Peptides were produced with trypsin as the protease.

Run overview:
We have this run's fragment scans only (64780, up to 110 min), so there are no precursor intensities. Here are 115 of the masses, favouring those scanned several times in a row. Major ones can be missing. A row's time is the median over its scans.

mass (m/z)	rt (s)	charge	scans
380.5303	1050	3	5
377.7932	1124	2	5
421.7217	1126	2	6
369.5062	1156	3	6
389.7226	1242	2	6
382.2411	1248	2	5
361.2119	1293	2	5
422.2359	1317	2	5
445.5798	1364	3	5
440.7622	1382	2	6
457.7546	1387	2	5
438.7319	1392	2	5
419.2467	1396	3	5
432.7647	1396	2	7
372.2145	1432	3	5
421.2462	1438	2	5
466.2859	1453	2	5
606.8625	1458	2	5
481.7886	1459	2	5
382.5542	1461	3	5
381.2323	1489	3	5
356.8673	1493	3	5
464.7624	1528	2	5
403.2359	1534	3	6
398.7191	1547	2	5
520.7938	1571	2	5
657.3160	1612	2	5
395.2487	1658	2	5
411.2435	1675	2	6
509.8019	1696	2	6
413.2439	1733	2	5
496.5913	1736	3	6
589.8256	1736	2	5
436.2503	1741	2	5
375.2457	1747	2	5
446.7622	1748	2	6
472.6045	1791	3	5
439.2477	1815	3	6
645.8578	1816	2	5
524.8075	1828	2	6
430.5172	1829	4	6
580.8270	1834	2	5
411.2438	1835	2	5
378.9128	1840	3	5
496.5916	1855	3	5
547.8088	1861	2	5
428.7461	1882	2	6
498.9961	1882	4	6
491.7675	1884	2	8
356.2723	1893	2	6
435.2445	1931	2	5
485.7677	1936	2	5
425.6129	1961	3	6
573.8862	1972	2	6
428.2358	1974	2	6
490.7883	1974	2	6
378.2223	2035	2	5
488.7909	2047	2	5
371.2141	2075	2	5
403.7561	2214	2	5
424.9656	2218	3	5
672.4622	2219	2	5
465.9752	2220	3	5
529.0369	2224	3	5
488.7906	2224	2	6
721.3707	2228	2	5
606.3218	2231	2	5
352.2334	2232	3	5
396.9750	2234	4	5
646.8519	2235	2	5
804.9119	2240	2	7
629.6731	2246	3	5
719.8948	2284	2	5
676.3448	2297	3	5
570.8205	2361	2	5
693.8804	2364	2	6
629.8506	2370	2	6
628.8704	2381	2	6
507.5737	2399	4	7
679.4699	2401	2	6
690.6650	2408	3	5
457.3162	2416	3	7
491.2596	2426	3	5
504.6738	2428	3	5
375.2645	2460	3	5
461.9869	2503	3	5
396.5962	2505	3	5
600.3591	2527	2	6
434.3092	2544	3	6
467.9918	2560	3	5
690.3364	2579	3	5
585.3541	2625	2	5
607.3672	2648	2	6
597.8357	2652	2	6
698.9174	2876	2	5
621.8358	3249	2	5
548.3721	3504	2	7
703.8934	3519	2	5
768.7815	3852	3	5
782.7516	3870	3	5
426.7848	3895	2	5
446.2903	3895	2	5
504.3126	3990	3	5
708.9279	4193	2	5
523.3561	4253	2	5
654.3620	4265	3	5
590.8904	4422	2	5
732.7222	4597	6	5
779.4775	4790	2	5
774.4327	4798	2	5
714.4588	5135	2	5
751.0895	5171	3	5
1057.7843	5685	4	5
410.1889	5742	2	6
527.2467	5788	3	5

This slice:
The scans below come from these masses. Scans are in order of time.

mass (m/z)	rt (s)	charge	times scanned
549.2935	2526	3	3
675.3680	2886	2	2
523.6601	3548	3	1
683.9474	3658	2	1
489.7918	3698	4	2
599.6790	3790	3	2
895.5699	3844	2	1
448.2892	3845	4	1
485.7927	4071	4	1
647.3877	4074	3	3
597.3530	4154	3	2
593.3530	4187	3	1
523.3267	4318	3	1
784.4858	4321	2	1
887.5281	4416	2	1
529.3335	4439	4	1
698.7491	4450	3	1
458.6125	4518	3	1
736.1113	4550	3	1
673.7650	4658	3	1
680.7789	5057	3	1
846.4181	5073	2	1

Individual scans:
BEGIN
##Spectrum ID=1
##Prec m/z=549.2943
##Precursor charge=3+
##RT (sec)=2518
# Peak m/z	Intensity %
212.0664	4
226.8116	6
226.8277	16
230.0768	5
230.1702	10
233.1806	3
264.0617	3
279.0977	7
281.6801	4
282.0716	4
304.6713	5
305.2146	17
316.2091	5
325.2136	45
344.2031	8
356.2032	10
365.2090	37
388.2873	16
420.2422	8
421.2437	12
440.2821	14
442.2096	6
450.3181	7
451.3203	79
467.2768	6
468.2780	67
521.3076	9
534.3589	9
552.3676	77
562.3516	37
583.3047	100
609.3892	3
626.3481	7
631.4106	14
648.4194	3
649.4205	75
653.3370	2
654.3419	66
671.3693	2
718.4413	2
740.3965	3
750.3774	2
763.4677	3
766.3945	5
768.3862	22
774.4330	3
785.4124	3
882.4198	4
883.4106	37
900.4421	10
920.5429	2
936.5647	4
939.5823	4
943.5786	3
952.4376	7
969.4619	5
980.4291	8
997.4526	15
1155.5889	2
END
Match: (tmtpro)-YN(deam)ANDNPTK(tmtpro) (confidence 99%)
Fragment annotation: b2 (583.30); y1 (451.32); y2 (552.37); y3 (649.42); b1 (468.28); b3 (654.34); y3²⁺ (325.21); b5 (883.41); b4 (768.39); whole tag (305.21); b6 (997.45); a1 (440.28); y3-H2O (631.41); y2-H2O (534.36); b6-NH3 (980.43); a3 (626.35); internal ND (230.08); y3-H2O²⁺ (316.21); a6 (969.46); y4 (763.47); b4-H2O (750.38)

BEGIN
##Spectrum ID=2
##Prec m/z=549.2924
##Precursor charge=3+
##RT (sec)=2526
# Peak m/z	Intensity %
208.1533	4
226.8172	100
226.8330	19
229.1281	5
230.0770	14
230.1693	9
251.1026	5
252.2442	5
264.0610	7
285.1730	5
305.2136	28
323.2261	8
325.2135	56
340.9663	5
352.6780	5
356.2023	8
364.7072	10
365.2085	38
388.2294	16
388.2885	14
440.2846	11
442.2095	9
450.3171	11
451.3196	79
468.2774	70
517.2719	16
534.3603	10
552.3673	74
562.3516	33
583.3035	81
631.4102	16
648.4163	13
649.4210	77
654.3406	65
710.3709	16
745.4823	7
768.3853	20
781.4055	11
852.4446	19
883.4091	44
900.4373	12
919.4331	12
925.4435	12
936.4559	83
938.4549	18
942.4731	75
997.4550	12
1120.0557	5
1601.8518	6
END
Same precursor as scan 1 and at about the same time. The peaks in common include scan 1's b3, b4, b5, b6, y1, y2, y3 and y3²⁺.
Match: (tmtpro)-YN(deam)ANDNPTK(tmtpro) (confidence 99%)
Fragment annotation: b2 (583.30); y1 (451.32); y3 (649.42); y2 (552.37); b1 (468.28); b3 (654.34); y3²⁺ (325.21); b5 (883.41); whole tag (305.21); b4 (768.39); y3-H2O (631.41); internal ND (230.08); b6 (997.46); a1 (440.28); y2-H2O (534.36)

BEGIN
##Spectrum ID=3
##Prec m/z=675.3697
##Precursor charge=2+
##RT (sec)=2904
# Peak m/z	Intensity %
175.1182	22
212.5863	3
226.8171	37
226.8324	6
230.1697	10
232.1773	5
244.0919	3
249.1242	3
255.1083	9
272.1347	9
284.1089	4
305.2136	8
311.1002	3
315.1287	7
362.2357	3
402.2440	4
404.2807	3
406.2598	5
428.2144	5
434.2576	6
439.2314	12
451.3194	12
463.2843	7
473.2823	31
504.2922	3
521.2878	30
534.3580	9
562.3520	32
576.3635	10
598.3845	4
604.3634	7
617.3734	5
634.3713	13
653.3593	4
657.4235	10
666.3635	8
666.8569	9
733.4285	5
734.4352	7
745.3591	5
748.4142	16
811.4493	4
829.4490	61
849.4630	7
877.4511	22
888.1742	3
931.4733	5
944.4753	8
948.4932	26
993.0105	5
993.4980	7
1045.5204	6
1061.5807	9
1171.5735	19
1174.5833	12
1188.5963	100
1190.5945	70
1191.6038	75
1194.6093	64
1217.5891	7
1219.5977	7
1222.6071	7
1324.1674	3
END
Match: (tmtpro)-TDINQ(deam)ALNR (confidence 99%)
Fragment annotation: y7 (829.45); y4 (473.28); b2 (521.29); b6 (948.49); b5 (877.45); y1 (175.12); b4 (748.41); b3 (634.37); y2-NH3 (272.13); prec-NH3²⁺ (666.86); b7 (1061.58); whole tag (305.21); prec-H2O²⁺ (666.36); y8 (944.48); internal NQ(deam)A (315.13); a5 (849.46); b6-NH3 (931.47); internal INQ(deam)A (428.21); b1 (406.26); y3 (402.24)

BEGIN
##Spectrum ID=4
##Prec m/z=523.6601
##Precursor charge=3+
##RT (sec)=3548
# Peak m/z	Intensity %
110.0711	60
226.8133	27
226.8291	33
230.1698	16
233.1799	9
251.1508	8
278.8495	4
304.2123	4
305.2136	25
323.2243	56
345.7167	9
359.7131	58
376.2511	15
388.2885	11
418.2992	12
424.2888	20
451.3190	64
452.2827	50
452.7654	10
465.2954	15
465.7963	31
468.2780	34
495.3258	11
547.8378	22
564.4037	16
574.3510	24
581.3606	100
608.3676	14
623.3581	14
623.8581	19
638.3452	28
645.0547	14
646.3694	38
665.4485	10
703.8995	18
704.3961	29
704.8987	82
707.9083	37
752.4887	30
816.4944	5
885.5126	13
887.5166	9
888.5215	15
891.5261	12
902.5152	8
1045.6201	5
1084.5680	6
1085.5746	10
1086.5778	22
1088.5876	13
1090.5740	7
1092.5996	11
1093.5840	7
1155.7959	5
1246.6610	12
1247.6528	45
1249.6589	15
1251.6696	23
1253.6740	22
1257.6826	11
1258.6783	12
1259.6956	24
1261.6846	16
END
Match: (tmtpro)-YLHVSTIK(tmtpro) (confidence 95%)
Fragment annotation: b2 (581.36); y1 (451.32); imm. H (110.07); b3²⁺ (359.71); b1 (468.28); y4 (752.49); whole tag (305.21); y2 (564.40); b5²⁺ (452.77); y3 (665.45)

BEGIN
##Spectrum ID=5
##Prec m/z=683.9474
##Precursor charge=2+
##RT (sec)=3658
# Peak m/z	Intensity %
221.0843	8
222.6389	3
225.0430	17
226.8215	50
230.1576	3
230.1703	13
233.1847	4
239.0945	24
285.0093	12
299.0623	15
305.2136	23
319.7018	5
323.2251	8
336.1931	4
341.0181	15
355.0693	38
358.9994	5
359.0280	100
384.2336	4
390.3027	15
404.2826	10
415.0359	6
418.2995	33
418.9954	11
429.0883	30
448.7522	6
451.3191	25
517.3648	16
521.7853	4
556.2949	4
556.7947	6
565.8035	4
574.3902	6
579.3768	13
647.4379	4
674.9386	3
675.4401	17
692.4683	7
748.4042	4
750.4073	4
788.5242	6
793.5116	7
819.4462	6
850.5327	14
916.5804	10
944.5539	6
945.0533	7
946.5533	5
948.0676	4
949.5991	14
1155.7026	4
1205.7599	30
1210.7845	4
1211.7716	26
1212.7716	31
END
Match: (tmtpro)-IVGTIQK(tmtpro) (confidence 99%)
Fragment annotation: b1 (418.30); y1 (451.32); whole tag (305.21); b4 (675.44); b2 (517.36); a1 (390.30); y5 (850.53); y6 (949.60); y2 (579.38); b6 (916.58); y3 (692.47); y4 (793.51); b5 (788.52); b3 (574.39); a4 (647.44); prec-H2O²⁺ (674.94)

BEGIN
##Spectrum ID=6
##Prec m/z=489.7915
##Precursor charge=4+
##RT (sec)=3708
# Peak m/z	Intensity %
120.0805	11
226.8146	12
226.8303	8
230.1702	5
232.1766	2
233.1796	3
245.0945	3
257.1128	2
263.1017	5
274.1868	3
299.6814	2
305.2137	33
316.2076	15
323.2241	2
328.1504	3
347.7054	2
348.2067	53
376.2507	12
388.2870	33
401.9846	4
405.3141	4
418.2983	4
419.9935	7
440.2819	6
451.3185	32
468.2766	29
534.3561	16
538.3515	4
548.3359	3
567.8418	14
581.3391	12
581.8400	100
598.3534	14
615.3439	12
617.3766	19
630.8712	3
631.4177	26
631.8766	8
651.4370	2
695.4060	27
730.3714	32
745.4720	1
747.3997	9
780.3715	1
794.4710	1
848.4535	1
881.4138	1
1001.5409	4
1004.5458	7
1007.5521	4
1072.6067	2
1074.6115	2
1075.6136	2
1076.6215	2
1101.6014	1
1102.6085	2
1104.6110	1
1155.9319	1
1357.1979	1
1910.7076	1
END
Match: (tmtpro)-YFDK(tmtpro)VPM(ox)K(tmtpro) (confidence 99%)
Fragment annotation: b4²⁺ (581.84); y3²⁺ (348.21); whole tag (305.21); y1 (451.32); b3 (730.37); b1 (468.28); y3 (695.41); y2-CH4SO (534.36); y3-CH4SO²⁺ (316.21); y2 (598.35); b2 (615.34); imm. F (120.08); a1 (440.28); internal FD (263.10); internal DK(tmtpro) (548.34); internal PM(ox) (245.09); y2²⁺ (299.68); y4 (794.47)

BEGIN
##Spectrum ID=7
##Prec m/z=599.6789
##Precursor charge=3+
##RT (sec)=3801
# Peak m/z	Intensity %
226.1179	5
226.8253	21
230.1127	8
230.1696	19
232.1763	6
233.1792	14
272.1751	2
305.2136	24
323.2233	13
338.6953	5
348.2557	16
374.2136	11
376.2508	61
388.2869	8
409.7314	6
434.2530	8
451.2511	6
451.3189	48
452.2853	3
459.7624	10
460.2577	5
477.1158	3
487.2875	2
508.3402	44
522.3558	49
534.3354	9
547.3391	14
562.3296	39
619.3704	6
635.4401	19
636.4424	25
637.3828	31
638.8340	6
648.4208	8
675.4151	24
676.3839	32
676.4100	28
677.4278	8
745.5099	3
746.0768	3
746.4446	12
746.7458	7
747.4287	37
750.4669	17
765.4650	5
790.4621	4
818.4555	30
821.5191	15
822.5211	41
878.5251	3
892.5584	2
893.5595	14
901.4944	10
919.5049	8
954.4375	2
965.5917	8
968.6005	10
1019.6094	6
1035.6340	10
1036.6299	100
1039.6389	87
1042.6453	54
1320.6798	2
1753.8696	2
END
Match: (tmtpro)-Q(deam)LEAATQLEGK(tmtpro) (confidence 99%)
Fragment annotation: y1 (451.32); y2 (508.34); b3 (676.38); y3 (637.38); b5 (818.46); whole tag (305.21); y4 (750.47); b2 (547.34); b6-H2O (901.49); b1 (434.25); b6 (919.50); y3-H2O (619.37); a5 (790.46); y5 (878.53)

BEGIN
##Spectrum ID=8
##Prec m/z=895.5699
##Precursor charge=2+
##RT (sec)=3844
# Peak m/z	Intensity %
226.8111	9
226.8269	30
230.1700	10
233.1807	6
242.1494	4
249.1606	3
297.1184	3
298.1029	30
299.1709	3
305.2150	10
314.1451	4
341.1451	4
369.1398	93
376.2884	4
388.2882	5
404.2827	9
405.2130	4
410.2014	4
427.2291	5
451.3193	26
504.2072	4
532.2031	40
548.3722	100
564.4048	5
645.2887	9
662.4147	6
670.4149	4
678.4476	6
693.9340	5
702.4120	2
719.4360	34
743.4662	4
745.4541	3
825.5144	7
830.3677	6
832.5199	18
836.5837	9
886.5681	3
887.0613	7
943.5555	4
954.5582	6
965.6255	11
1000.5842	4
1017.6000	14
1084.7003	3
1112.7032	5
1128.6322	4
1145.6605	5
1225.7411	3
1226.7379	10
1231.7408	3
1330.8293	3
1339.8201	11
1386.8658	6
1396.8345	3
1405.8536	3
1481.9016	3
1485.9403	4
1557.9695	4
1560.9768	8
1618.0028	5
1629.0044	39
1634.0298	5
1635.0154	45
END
Match: (tmtpro)-VK(tmtpro)EFNLK(tmtpro) (confidence 99%)
Fragment annotation: y1 (451.32); b6 (1339.82); b3 (965.63); whole tag (305.22); b5 (1226.74); b1 (404.28); b2 (836.58); prec-NH3²⁺ (887.06); y4 (825.51); y6 (1386.87); y3 (678.45); y5 (954.56); b4 (1112.70); y6²⁺ (693.93); y2 (564.40); a1 (376.29); b6²⁺ (670.41); prec-H2O²⁺ (886.57); a4 (1084.70)

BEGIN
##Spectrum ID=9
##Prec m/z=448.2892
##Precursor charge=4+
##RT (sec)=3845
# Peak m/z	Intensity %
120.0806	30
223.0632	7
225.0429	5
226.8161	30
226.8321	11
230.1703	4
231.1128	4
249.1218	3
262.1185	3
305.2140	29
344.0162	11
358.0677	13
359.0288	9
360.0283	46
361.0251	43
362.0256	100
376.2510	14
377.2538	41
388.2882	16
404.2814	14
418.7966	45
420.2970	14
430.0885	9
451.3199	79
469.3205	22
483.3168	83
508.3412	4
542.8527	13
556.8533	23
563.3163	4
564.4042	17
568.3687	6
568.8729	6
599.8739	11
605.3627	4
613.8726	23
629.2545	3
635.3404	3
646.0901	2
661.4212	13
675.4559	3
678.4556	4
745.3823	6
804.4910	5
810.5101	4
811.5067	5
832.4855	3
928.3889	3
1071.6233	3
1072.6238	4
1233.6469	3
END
Same neutral mass as scan 8, at another charge and at about the same time. The peaks in common include that scan's b1, y1 and y2.
Match: (tmtpro)-VK(tmtpro)EFNLK(tmtpro) (confidence 99%)
Fragment annotation: b3²⁺ (483.32); y1 (451.32); b2²⁺ (418.80); imm. F (120.08); whole tag (305.21); b5²⁺ (613.87); b4²⁺ (556.85); y2 (564.40); b1 (404.28); y3-NH3 (661.42); b5-NH3²⁺ (605.36)

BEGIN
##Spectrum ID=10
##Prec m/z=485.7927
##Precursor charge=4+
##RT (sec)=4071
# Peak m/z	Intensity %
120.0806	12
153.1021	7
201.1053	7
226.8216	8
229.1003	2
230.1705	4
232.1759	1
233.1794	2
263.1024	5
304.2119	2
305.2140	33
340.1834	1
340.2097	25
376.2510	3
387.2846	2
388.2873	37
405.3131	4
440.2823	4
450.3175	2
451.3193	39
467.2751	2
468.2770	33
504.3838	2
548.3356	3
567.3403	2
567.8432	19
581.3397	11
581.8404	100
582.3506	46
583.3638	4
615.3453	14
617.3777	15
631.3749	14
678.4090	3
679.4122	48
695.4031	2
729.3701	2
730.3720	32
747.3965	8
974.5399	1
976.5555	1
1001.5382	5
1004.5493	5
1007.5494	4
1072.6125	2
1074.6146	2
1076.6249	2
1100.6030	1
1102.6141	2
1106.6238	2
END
Against scan 6, the neutral mass is about 16.00 Da lighter. The peaks in common include scan 6's b1, b2, b3, b4²⁺ and y1. Shifted by that mass, divided by the ion's charge: that scan's y3 to 679.41, y3²⁺ to 340.21.
Match: (tmtpro)-YFDK(tmtpro)VPMK(tmtpro) (confidence 99%)
Fragment annotation: b4²⁺ (581.84); y3 (679.41); y1 (451.32); b1 (468.28); whole tag (305.21); b3 (730.37); y3²⁺ (340.21); b5²⁺ (631.37); b2 (615.35); imm. F (120.08); internal PM-CO (201.11); internal FD (263.10); a1 (440.28); internal DK(tmtpro) (548.34); internal PM (229.10); internal FDK(tmtpro) (695.40)

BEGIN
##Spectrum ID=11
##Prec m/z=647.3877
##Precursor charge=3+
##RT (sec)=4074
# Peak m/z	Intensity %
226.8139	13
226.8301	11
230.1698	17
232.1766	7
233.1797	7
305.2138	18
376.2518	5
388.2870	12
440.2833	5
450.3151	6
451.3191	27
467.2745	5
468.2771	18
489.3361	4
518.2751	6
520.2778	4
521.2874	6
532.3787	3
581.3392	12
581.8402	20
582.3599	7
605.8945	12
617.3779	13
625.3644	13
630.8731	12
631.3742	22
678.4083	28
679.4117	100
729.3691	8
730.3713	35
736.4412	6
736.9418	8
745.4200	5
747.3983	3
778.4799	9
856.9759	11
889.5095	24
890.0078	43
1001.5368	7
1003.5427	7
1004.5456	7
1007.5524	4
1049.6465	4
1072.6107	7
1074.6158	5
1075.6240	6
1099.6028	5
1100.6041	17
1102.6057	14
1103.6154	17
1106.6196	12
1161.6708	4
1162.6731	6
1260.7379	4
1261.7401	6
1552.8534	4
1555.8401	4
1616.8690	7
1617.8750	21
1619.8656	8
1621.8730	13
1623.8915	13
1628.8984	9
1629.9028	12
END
The same neutral mass as scan 10, at another charge and at about the same time. Shared peaks include scan 10's b1, b3, b4²⁺, b5²⁺, y1 and y3.
Match: (tmtpro)-YFDK(tmtpro)VPMK(tmtpro) (confidence 99%)
Fragment annotation: y3 (679.41); b3 (730.37); y1 (451.32); b5²⁺ (631.37); b4²⁺ (581.84); b1 (468.28); whole tag (305.21); y5²⁺ (605.89); y4 (778.48); y7²⁺ (736.94); y2 (582.36); b5 (1261.74); b4 (1162.67); a1 (440.28); b7²⁺ (745.42)

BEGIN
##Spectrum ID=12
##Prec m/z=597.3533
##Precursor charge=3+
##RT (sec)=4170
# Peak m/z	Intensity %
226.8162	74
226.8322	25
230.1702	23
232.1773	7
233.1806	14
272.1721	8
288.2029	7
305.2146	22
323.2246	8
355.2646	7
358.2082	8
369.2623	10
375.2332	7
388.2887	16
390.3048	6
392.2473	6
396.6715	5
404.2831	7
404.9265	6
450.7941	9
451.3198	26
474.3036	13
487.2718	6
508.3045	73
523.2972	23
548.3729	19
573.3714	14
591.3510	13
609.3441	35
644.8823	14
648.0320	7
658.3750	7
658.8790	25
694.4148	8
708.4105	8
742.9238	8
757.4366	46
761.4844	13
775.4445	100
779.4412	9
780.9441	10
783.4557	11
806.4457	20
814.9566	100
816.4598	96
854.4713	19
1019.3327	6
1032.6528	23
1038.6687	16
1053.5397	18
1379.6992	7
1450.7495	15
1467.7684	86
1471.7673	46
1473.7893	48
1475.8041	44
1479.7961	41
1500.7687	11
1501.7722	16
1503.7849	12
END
Match: (tmtpro)-K(tmtpro)YDW(ox)VVSLR (confidence 90%)
Fragment annotation: y6 (775.44); b3²⁺ (508.30); y6-H2O (757.44); b4²⁺ (609.34); b5²⁺ (658.88); whole tag (305.21); y8 (1053.54); y5 (573.37); prec-H2O³⁺ (591.35); y4 (474.30); b1²⁺ (369.26); b2²⁺ (450.79); y3-NH3 (358.21); b7-H2O²⁺ (742.92); b6²⁺ (708.41); y3 (375.23); y2 (288.20)

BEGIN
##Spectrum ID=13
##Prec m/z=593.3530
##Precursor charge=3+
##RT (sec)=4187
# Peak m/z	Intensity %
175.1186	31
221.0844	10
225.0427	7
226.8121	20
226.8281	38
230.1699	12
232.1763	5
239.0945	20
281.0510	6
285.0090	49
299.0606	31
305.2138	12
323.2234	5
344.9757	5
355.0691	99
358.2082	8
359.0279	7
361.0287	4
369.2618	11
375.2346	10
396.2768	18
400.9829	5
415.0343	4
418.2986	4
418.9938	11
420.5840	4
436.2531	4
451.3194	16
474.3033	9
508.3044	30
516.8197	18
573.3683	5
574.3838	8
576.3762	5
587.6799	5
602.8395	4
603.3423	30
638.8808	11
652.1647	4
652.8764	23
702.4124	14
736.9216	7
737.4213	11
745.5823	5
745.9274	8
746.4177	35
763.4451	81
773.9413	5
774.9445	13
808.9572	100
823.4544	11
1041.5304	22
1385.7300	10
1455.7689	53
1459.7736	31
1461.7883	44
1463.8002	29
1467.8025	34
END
Against scan 12, this peptide measures about 12.00 Da lighter. The peaks in common include scan 12's b1²⁺, b3²⁺, y3, y4 and y5. Moved by the same mass, divided by the ion's charge: that scan's b4²⁺ to 603.34, b5²⁺ to 652.88, b6²⁺ to 702.41, y6 to 763.45, y8 to 1041.53.
Match: (tmtpro)-K(tmtpro)YDW(kyn)VVSLR (confidence 90%)
Fragment annotation: y6 (763.45); y6-NH3 (746.42); y1 (175.12); b4²⁺ (603.34); b3²⁺ (508.30); b5²⁺ (652.88); y8 (1041.53); b6²⁺ (702.41); whole tag (305.21); b7-H2O²⁺ iso1 (737.42); b1²⁺ (369.26); y3 (375.23); y4 (474.30); y3-NH3 (358.21); b7²⁺ (745.93); b7-H2O²⁺ (736.92); prec-NH3³⁺ (587.68); y5 (573.37)

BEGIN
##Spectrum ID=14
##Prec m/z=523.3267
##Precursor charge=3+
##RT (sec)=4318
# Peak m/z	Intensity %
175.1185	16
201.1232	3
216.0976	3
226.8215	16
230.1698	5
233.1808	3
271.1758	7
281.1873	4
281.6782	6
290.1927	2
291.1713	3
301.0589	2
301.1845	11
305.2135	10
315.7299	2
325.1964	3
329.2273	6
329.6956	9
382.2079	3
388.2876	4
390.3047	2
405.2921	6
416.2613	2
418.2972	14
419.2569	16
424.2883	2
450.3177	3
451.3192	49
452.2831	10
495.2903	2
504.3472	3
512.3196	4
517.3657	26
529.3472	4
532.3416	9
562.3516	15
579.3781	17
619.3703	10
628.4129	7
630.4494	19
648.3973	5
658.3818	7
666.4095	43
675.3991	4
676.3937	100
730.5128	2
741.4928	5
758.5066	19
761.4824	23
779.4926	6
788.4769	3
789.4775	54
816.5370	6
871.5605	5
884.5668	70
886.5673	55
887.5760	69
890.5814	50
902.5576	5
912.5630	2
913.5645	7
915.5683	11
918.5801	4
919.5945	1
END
Match: (tmtpro)-NLSGLLSQK(tmtpro) (confidence 99%)
Fragment annotation: b4 (676.39); b5 (789.48); y1 (451.32); y3 (666.41); y4-H2O (761.48); y2 (579.38); b1 (419.26); y2-NH3 (562.35); b3 (619.37); whole tag (305.21); b2 (532.34); b4-H2O (658.38); y2-NH3²⁺ (281.68); y4 (779.49); y3-H2O (648.40); b6 (902.56); a2 (504.35); y3-NH3²⁺ (325.20); internal LS (201.12); internal SQ (216.10); y2²⁺ (290.19)

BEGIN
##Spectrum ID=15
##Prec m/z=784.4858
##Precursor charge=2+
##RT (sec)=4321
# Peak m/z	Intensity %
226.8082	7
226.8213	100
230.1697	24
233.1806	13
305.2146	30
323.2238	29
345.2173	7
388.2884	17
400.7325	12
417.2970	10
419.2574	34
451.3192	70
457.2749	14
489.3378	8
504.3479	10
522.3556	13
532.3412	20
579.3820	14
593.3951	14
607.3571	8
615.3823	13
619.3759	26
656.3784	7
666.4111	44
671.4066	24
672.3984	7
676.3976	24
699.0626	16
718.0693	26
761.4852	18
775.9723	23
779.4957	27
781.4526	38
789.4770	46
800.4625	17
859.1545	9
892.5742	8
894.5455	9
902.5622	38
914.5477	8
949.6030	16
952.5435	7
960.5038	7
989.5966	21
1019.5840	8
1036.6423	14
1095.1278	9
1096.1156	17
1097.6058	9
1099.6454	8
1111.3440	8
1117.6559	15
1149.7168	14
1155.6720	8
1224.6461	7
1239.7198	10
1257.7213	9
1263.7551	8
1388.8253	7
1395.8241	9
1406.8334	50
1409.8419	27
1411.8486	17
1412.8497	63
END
The same neutral mass as scan 14, in a different charge state and at about the same time. The peaks in common include that scan's b3, b4, b5, b6, y1, y2, y3 and y4.
Match: (tmtpro)-NLSGLLSQK(tmtpro) (confidence 99%)
Fragment annotation: y1 (451.32); b5 (789.48); y3 (666.41); b6 (902.56); b1 (419.26); whole tag (305.21); y4 (779.50); b3 (619.38); b4 (676.40); prec-NH3²⁺ (775.97); b7 (989.60); b2 (532.34); y4-H2O (761.49); y6 (949.60); b8 (1117.66); y7 (1036.64); y2 (579.38); y8 (1149.72); a2 (504.35); y5 (892.57); b8-H2O (1099.65)

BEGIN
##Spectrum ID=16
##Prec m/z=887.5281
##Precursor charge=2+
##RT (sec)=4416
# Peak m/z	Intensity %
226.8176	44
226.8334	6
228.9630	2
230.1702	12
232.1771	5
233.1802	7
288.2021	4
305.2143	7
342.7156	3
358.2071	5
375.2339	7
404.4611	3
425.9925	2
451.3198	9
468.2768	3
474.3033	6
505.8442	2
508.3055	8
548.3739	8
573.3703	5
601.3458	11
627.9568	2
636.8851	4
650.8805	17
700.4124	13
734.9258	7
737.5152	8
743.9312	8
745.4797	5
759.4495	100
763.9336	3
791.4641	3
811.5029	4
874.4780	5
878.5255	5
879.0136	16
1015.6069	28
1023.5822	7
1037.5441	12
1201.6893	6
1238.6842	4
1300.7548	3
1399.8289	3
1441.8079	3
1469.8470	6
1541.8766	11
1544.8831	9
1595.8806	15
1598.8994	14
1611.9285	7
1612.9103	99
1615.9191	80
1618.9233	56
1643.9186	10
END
Against scan 13, this peptide measures about 4.00 Da lighter. Shared peaks include that scan's y3, y4 and y5. Shifted by that mass, divided by the ion's charge: that scan's b4²⁺ to 601.35, b5²⁺ to 650.88, b6²⁺ to 700.41, b7²⁺ to 743.93, y6 to 759.45.
Match: (tmtpro)-K(tmtpro)YDWVVSLR (confidence 99%)
Fragment annotation: y6 (759.45); b3 (1015.61); b5²⁺ (650.88); prec-NH3²⁺ (879.01); b6²⁺ (700.41); y8 (1037.54); b4²⁺ (601.35); b7²⁺ (743.93); b1 (737.52); y3 (375.23); whole tag (305.21); b7-H2O²⁺ (734.93); b4 (1201.69); y4 (474.30); y7 (874.48); y5 (573.37); prec-H2O²⁺ (878.53); y3-NH3 (358.21); y2 (288.20); b6 (1399.83); b8-H2O²⁺ (791.46); b5 (1300.75)

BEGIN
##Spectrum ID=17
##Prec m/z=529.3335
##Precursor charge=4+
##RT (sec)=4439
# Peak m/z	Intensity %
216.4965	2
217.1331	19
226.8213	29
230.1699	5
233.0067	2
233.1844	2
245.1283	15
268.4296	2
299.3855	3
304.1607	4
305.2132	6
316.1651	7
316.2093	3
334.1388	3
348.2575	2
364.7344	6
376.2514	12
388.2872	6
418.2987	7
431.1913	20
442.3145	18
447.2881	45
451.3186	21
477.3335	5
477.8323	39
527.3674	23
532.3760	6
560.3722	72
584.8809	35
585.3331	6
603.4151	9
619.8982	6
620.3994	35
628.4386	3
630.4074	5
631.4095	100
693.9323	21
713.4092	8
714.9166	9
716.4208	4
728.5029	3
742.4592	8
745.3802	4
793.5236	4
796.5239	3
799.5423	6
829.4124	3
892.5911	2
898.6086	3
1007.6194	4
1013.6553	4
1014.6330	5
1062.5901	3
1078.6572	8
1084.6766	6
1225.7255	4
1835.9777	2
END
Match: (tmtpro)-AALAPFADVAK(tmtpro)K(tmtpro) (confidence 99%)
Fragment annotation: b4 (631.41); b3 (560.37); b2 (447.29); y3²⁺ (477.83); y5²⁺ (584.88); y6²⁺ (620.40); y4²⁺ (527.37); y7²⁺ (693.93); y1 (451.32); internal PFAD (431.19); internal PF-CO (217.13); y2²⁺ (442.31); internal PF (245.13); b1 (376.25); a4 (603.42); y8²⁺ (742.46); internal APF (316.17); a3 (532.38); whole tag (305.21); internal FAD (334.14); a1 (348.26)

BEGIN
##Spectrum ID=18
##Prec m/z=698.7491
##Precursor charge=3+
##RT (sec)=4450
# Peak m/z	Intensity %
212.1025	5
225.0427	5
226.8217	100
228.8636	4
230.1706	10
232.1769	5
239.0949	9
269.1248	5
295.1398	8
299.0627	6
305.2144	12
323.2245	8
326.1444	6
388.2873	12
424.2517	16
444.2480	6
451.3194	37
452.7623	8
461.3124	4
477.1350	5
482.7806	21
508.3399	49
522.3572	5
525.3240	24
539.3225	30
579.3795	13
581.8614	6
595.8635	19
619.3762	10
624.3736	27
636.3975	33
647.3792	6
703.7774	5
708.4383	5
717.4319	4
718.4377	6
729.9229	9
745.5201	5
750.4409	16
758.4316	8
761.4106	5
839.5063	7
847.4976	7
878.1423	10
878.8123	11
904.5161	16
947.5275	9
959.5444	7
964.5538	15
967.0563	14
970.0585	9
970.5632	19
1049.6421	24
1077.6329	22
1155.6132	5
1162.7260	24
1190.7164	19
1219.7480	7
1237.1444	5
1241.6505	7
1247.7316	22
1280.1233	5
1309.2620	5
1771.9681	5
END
Match: (tmtpro)-RGEIFGLLGPNGAGK(tmtpro) (confidence 99%)
Fragment annotation: y2 (508.34); y1 (451.32); y4 (636.40); b7²⁺ (539.32); b9²⁺ (624.37); a8 (1162.73); a7 (1049.64); b9 (1247.73); b7 (1077.63); b6²⁺ (482.78); b8 (1190.72); b8²⁺ (595.86); y5 (750.44); y6²⁺ (424.25); y7 (904.52); b6 (964.55); y3 (579.38); whole tag (305.21); b11²⁺ (729.92); b6-NH3 (947.53); y7²⁺ (452.76); b12²⁺ (758.43); y6 (847.50); a9 (1219.75); internal GPNG (326.14); y7-NH3²⁺ (444.25); b3 (647.38); internal GPN (269.12); internal PN (212.10); b1 (461.31)

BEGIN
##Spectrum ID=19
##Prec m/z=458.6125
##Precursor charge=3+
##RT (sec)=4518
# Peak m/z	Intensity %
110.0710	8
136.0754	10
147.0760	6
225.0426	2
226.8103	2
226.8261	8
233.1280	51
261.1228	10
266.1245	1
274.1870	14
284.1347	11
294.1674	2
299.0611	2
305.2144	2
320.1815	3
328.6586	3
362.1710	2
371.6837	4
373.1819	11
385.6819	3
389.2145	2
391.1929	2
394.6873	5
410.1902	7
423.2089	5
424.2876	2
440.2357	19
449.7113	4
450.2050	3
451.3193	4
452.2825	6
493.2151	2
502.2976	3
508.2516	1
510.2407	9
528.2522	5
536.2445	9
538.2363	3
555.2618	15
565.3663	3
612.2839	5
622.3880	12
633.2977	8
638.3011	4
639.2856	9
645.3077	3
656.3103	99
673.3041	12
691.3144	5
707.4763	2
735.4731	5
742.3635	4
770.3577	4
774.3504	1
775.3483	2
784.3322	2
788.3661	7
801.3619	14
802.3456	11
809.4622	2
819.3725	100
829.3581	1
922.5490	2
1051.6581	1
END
Match: (tmtpro)-FIGLHLDVR (confidence 90%)
Fragment annotation: y2 (274.19); b3 (622.39); imm. H (110.07); b1 (452.28); b4 (735.47); b2 (565.37); y4 (502.30); y5²⁺ (320.18); a1 (424.29); whole tag (305.21); y7 (809.46); y3 (389.21); a4 (707.48); y8 (922.55)

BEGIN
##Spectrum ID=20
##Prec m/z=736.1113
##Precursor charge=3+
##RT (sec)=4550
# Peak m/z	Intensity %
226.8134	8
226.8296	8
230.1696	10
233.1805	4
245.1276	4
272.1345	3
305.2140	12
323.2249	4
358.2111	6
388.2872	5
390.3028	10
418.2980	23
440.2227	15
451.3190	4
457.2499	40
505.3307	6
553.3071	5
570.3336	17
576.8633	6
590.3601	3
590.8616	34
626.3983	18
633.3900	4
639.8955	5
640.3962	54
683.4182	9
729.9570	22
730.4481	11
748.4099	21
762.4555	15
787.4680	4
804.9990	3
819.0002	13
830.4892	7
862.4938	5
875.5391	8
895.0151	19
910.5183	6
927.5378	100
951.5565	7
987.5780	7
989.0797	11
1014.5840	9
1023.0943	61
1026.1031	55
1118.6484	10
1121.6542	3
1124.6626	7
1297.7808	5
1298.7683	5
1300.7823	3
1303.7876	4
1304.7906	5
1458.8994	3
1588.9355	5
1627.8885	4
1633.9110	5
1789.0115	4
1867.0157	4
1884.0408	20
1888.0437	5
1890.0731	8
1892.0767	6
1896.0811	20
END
Match: (tmtpro)-ISQDK(tmtpro)VPFILPANR (confidence 99%)
Fragment annotation: y8 (927.54); b6²⁺ (640.40); y4 (457.25); b5²⁺ (590.86); b1 (418.30); y10²⁺ (729.96); b4 (748.41); y13²⁺ (895.02); y5 (570.33); y4-NH3 (440.22); b8²⁺ (762.46); b9²⁺ (819.00); whole tag (305.21); a1 (390.30); y6 (683.42); b10²⁺ (875.54); y7 (830.49); b2 (505.33); internal PFI (358.21); y8-NH3 (910.52); y5-NH3 (553.31); y13 (1789.01); y11²⁺ (787.47); b3 (633.39); internal PF (245.13); y10 (1458.90); y2-NH3 (272.13)

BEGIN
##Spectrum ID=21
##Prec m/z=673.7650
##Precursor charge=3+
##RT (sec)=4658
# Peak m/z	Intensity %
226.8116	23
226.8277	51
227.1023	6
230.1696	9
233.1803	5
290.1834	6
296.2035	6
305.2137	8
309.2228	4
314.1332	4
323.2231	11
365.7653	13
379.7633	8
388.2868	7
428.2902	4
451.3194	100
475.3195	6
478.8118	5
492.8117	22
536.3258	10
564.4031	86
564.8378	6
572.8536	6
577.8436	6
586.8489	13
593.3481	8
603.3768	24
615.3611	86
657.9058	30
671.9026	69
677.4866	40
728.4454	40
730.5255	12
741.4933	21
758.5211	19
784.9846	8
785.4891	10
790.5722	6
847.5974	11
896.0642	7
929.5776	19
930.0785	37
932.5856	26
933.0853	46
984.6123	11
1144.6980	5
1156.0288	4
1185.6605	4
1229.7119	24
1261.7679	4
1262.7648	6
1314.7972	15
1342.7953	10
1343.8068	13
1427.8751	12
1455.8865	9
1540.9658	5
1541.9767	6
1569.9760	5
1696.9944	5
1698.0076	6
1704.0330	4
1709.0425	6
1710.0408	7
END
Match: (tmtpro)-RLAIPESTGLLIK(tmtpro) (confidence 99%)
Fragment annotation: y1 (451.32); b9²⁺ (615.36); y2 (564.40); b10²⁺ (671.90); b11²⁺ (728.45); y3 (677.49); b9 (1229.71); b6²⁺ (492.81); b4-NH3 (741.49); b4 (758.52); a10 (1314.80); b8²⁺ (586.85); b10 iso1 (1343.81); a4 (730.53); y11-H2O (1427.88); b3²⁺ (323.22); y5 (847.60); b6 (984.61); b10 (1342.80); b12²⁺ iso1 (785.49); b7²⁺ (536.33); b11 (1455.89); b12²⁺ (784.98); b4²⁺ (379.76); whole tag (305.21); internal PE (227.10); b8-H2O²⁺ (577.84); y12-H2O iso1 (1541.98); y4 (790.57); y12-H2O (1540.97); internal PES (314.13); b5²⁺ (428.29); y9 (1261.77)

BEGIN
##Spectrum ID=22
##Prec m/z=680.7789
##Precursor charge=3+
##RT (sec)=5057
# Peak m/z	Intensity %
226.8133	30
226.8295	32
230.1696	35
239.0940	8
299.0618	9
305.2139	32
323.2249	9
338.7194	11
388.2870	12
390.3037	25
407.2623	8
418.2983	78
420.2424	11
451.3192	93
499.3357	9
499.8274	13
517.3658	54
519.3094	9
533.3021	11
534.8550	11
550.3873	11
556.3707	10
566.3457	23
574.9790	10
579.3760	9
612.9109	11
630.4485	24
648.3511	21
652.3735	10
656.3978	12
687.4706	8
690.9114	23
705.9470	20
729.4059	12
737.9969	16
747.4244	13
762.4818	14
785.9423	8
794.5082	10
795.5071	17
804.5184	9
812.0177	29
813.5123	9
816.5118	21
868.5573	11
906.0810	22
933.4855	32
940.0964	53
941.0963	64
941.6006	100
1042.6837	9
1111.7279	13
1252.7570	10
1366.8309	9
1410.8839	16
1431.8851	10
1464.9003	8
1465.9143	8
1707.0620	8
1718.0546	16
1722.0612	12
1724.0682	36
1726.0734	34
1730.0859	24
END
Match: (tmtpro)-IVIGELLK(tmtpro)DK(tmtpro) (confidence 99%)
Fragment annotation: y1 (451.32); b1 (418.30); b2 (517.37); whole tag (305.21); y9²⁺ (812.02); a1 (390.30); b3 (630.45); y2 (566.35); b5 (816.51); y7²⁺ (705.95); b9²⁺ (795.51); b8²⁺ (738.00); y7 (1410.88); y8²⁺ (762.48); y3²⁺ (499.83); y4 (1111.73); y5²⁺ (612.91); y4²⁺ (556.37); b7 (1042.68); b4 (687.47)

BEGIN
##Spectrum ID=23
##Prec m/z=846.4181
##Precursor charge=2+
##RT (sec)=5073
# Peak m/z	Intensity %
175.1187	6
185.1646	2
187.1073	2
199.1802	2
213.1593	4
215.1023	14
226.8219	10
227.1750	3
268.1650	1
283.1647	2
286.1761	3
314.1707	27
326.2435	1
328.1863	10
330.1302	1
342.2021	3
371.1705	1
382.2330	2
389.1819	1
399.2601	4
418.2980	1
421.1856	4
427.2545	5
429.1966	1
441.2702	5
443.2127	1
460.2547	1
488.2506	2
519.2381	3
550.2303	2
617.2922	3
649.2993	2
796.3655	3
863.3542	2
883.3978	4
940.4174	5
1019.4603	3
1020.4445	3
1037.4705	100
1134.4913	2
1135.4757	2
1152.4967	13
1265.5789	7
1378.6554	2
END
Match: VDVLLDPGSFVEMDR (confidence 99%)
Fragment annotation: y9 (1037.47); b3 (314.17); b2 (215.10); y10 (1152.50); internal DVL (328.19); y11 (1265.58); y1 (175.12); y8 (940.42); b4 (427.25); internal DVLL (441.27); a4 (399.26); y3 (421.19); y7 (883.40); internal VL (213.16); y9-H2O (1019.46); internal LLD (342.20); y9-NH3 (1020.44); y9²⁺ (519.24); y6 (796.37); internal LL (227.18); a3 (286.18); internal PGSFVE (617.29); y4 (550.23); y5 (649.30); y12 (1378.66); internal LL-CO (199.18); internal VL-CO (185.16); a2 (187.11); internal PGSFV (488.25); y10-H2O (1134.49); y10-NH3 (1135.48); internal PGSF (389.18); internal VLL (326.24)

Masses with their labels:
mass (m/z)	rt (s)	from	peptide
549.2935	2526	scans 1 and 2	(tmtpro)-YN(deam)ANDNPTK(tmtpro)
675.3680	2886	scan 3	(tmtpro)-TDINQ(deam)ALNR
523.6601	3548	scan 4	(tmtpro)-YLHVSTIK(tmtpro)
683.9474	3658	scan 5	(tmtpro)-IVGTIQK(tmtpro)
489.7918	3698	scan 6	(tmtpro)-YFDK(tmtpro)VPM(ox)K(tmtpro)
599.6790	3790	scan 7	(tmtpro)-Q(deam)LEAATQLEGK(tmtpro)
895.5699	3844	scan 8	(tmtpro)-VK(tmtpro)EFNLK(tmtpro)
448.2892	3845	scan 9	(tmtpro)-VK(tmtpro)EFNLK(tmtpro)
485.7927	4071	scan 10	(tmtpro)-YFDK(tmtpro)VPMK(tmtpro)
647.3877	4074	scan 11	(tmtpro)-YFDK(tmtpro)VPMK(tmtpro)
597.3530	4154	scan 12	(tmtpro)-K(tmtpro)YDW(ox)VVSLR
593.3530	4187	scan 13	(tmtpro)-K(tmtpro)YDW(kyn)VVSLR
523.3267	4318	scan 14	(tmtpro)-NLSGLLSQK(tmtpro)
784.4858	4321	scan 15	(tmtpro)-NLSGLLSQK(tmtpro)
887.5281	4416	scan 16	(tmtpro)-K(tmtpro)YDWVVSLR
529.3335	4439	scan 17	(tmtpro)-AALAPFADVAK(tmtpro)K(tmtpro)
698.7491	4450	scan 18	(tmtpro)-RGEIFGLLGPNGAGK(tmtpro)
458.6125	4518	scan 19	(tmtpro)-FIGLHLDVR
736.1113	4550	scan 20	(tmtpro)-ISQDK(tmtpro)VPFILPANR
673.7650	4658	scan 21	(tmtpro)-RLAIPESTGLLIK(tmtpro)
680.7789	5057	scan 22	(tmtpro)-IVIGELLK(tmtpro)DK(tmtpro)
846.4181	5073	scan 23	VDVLLDPGSFVEMDR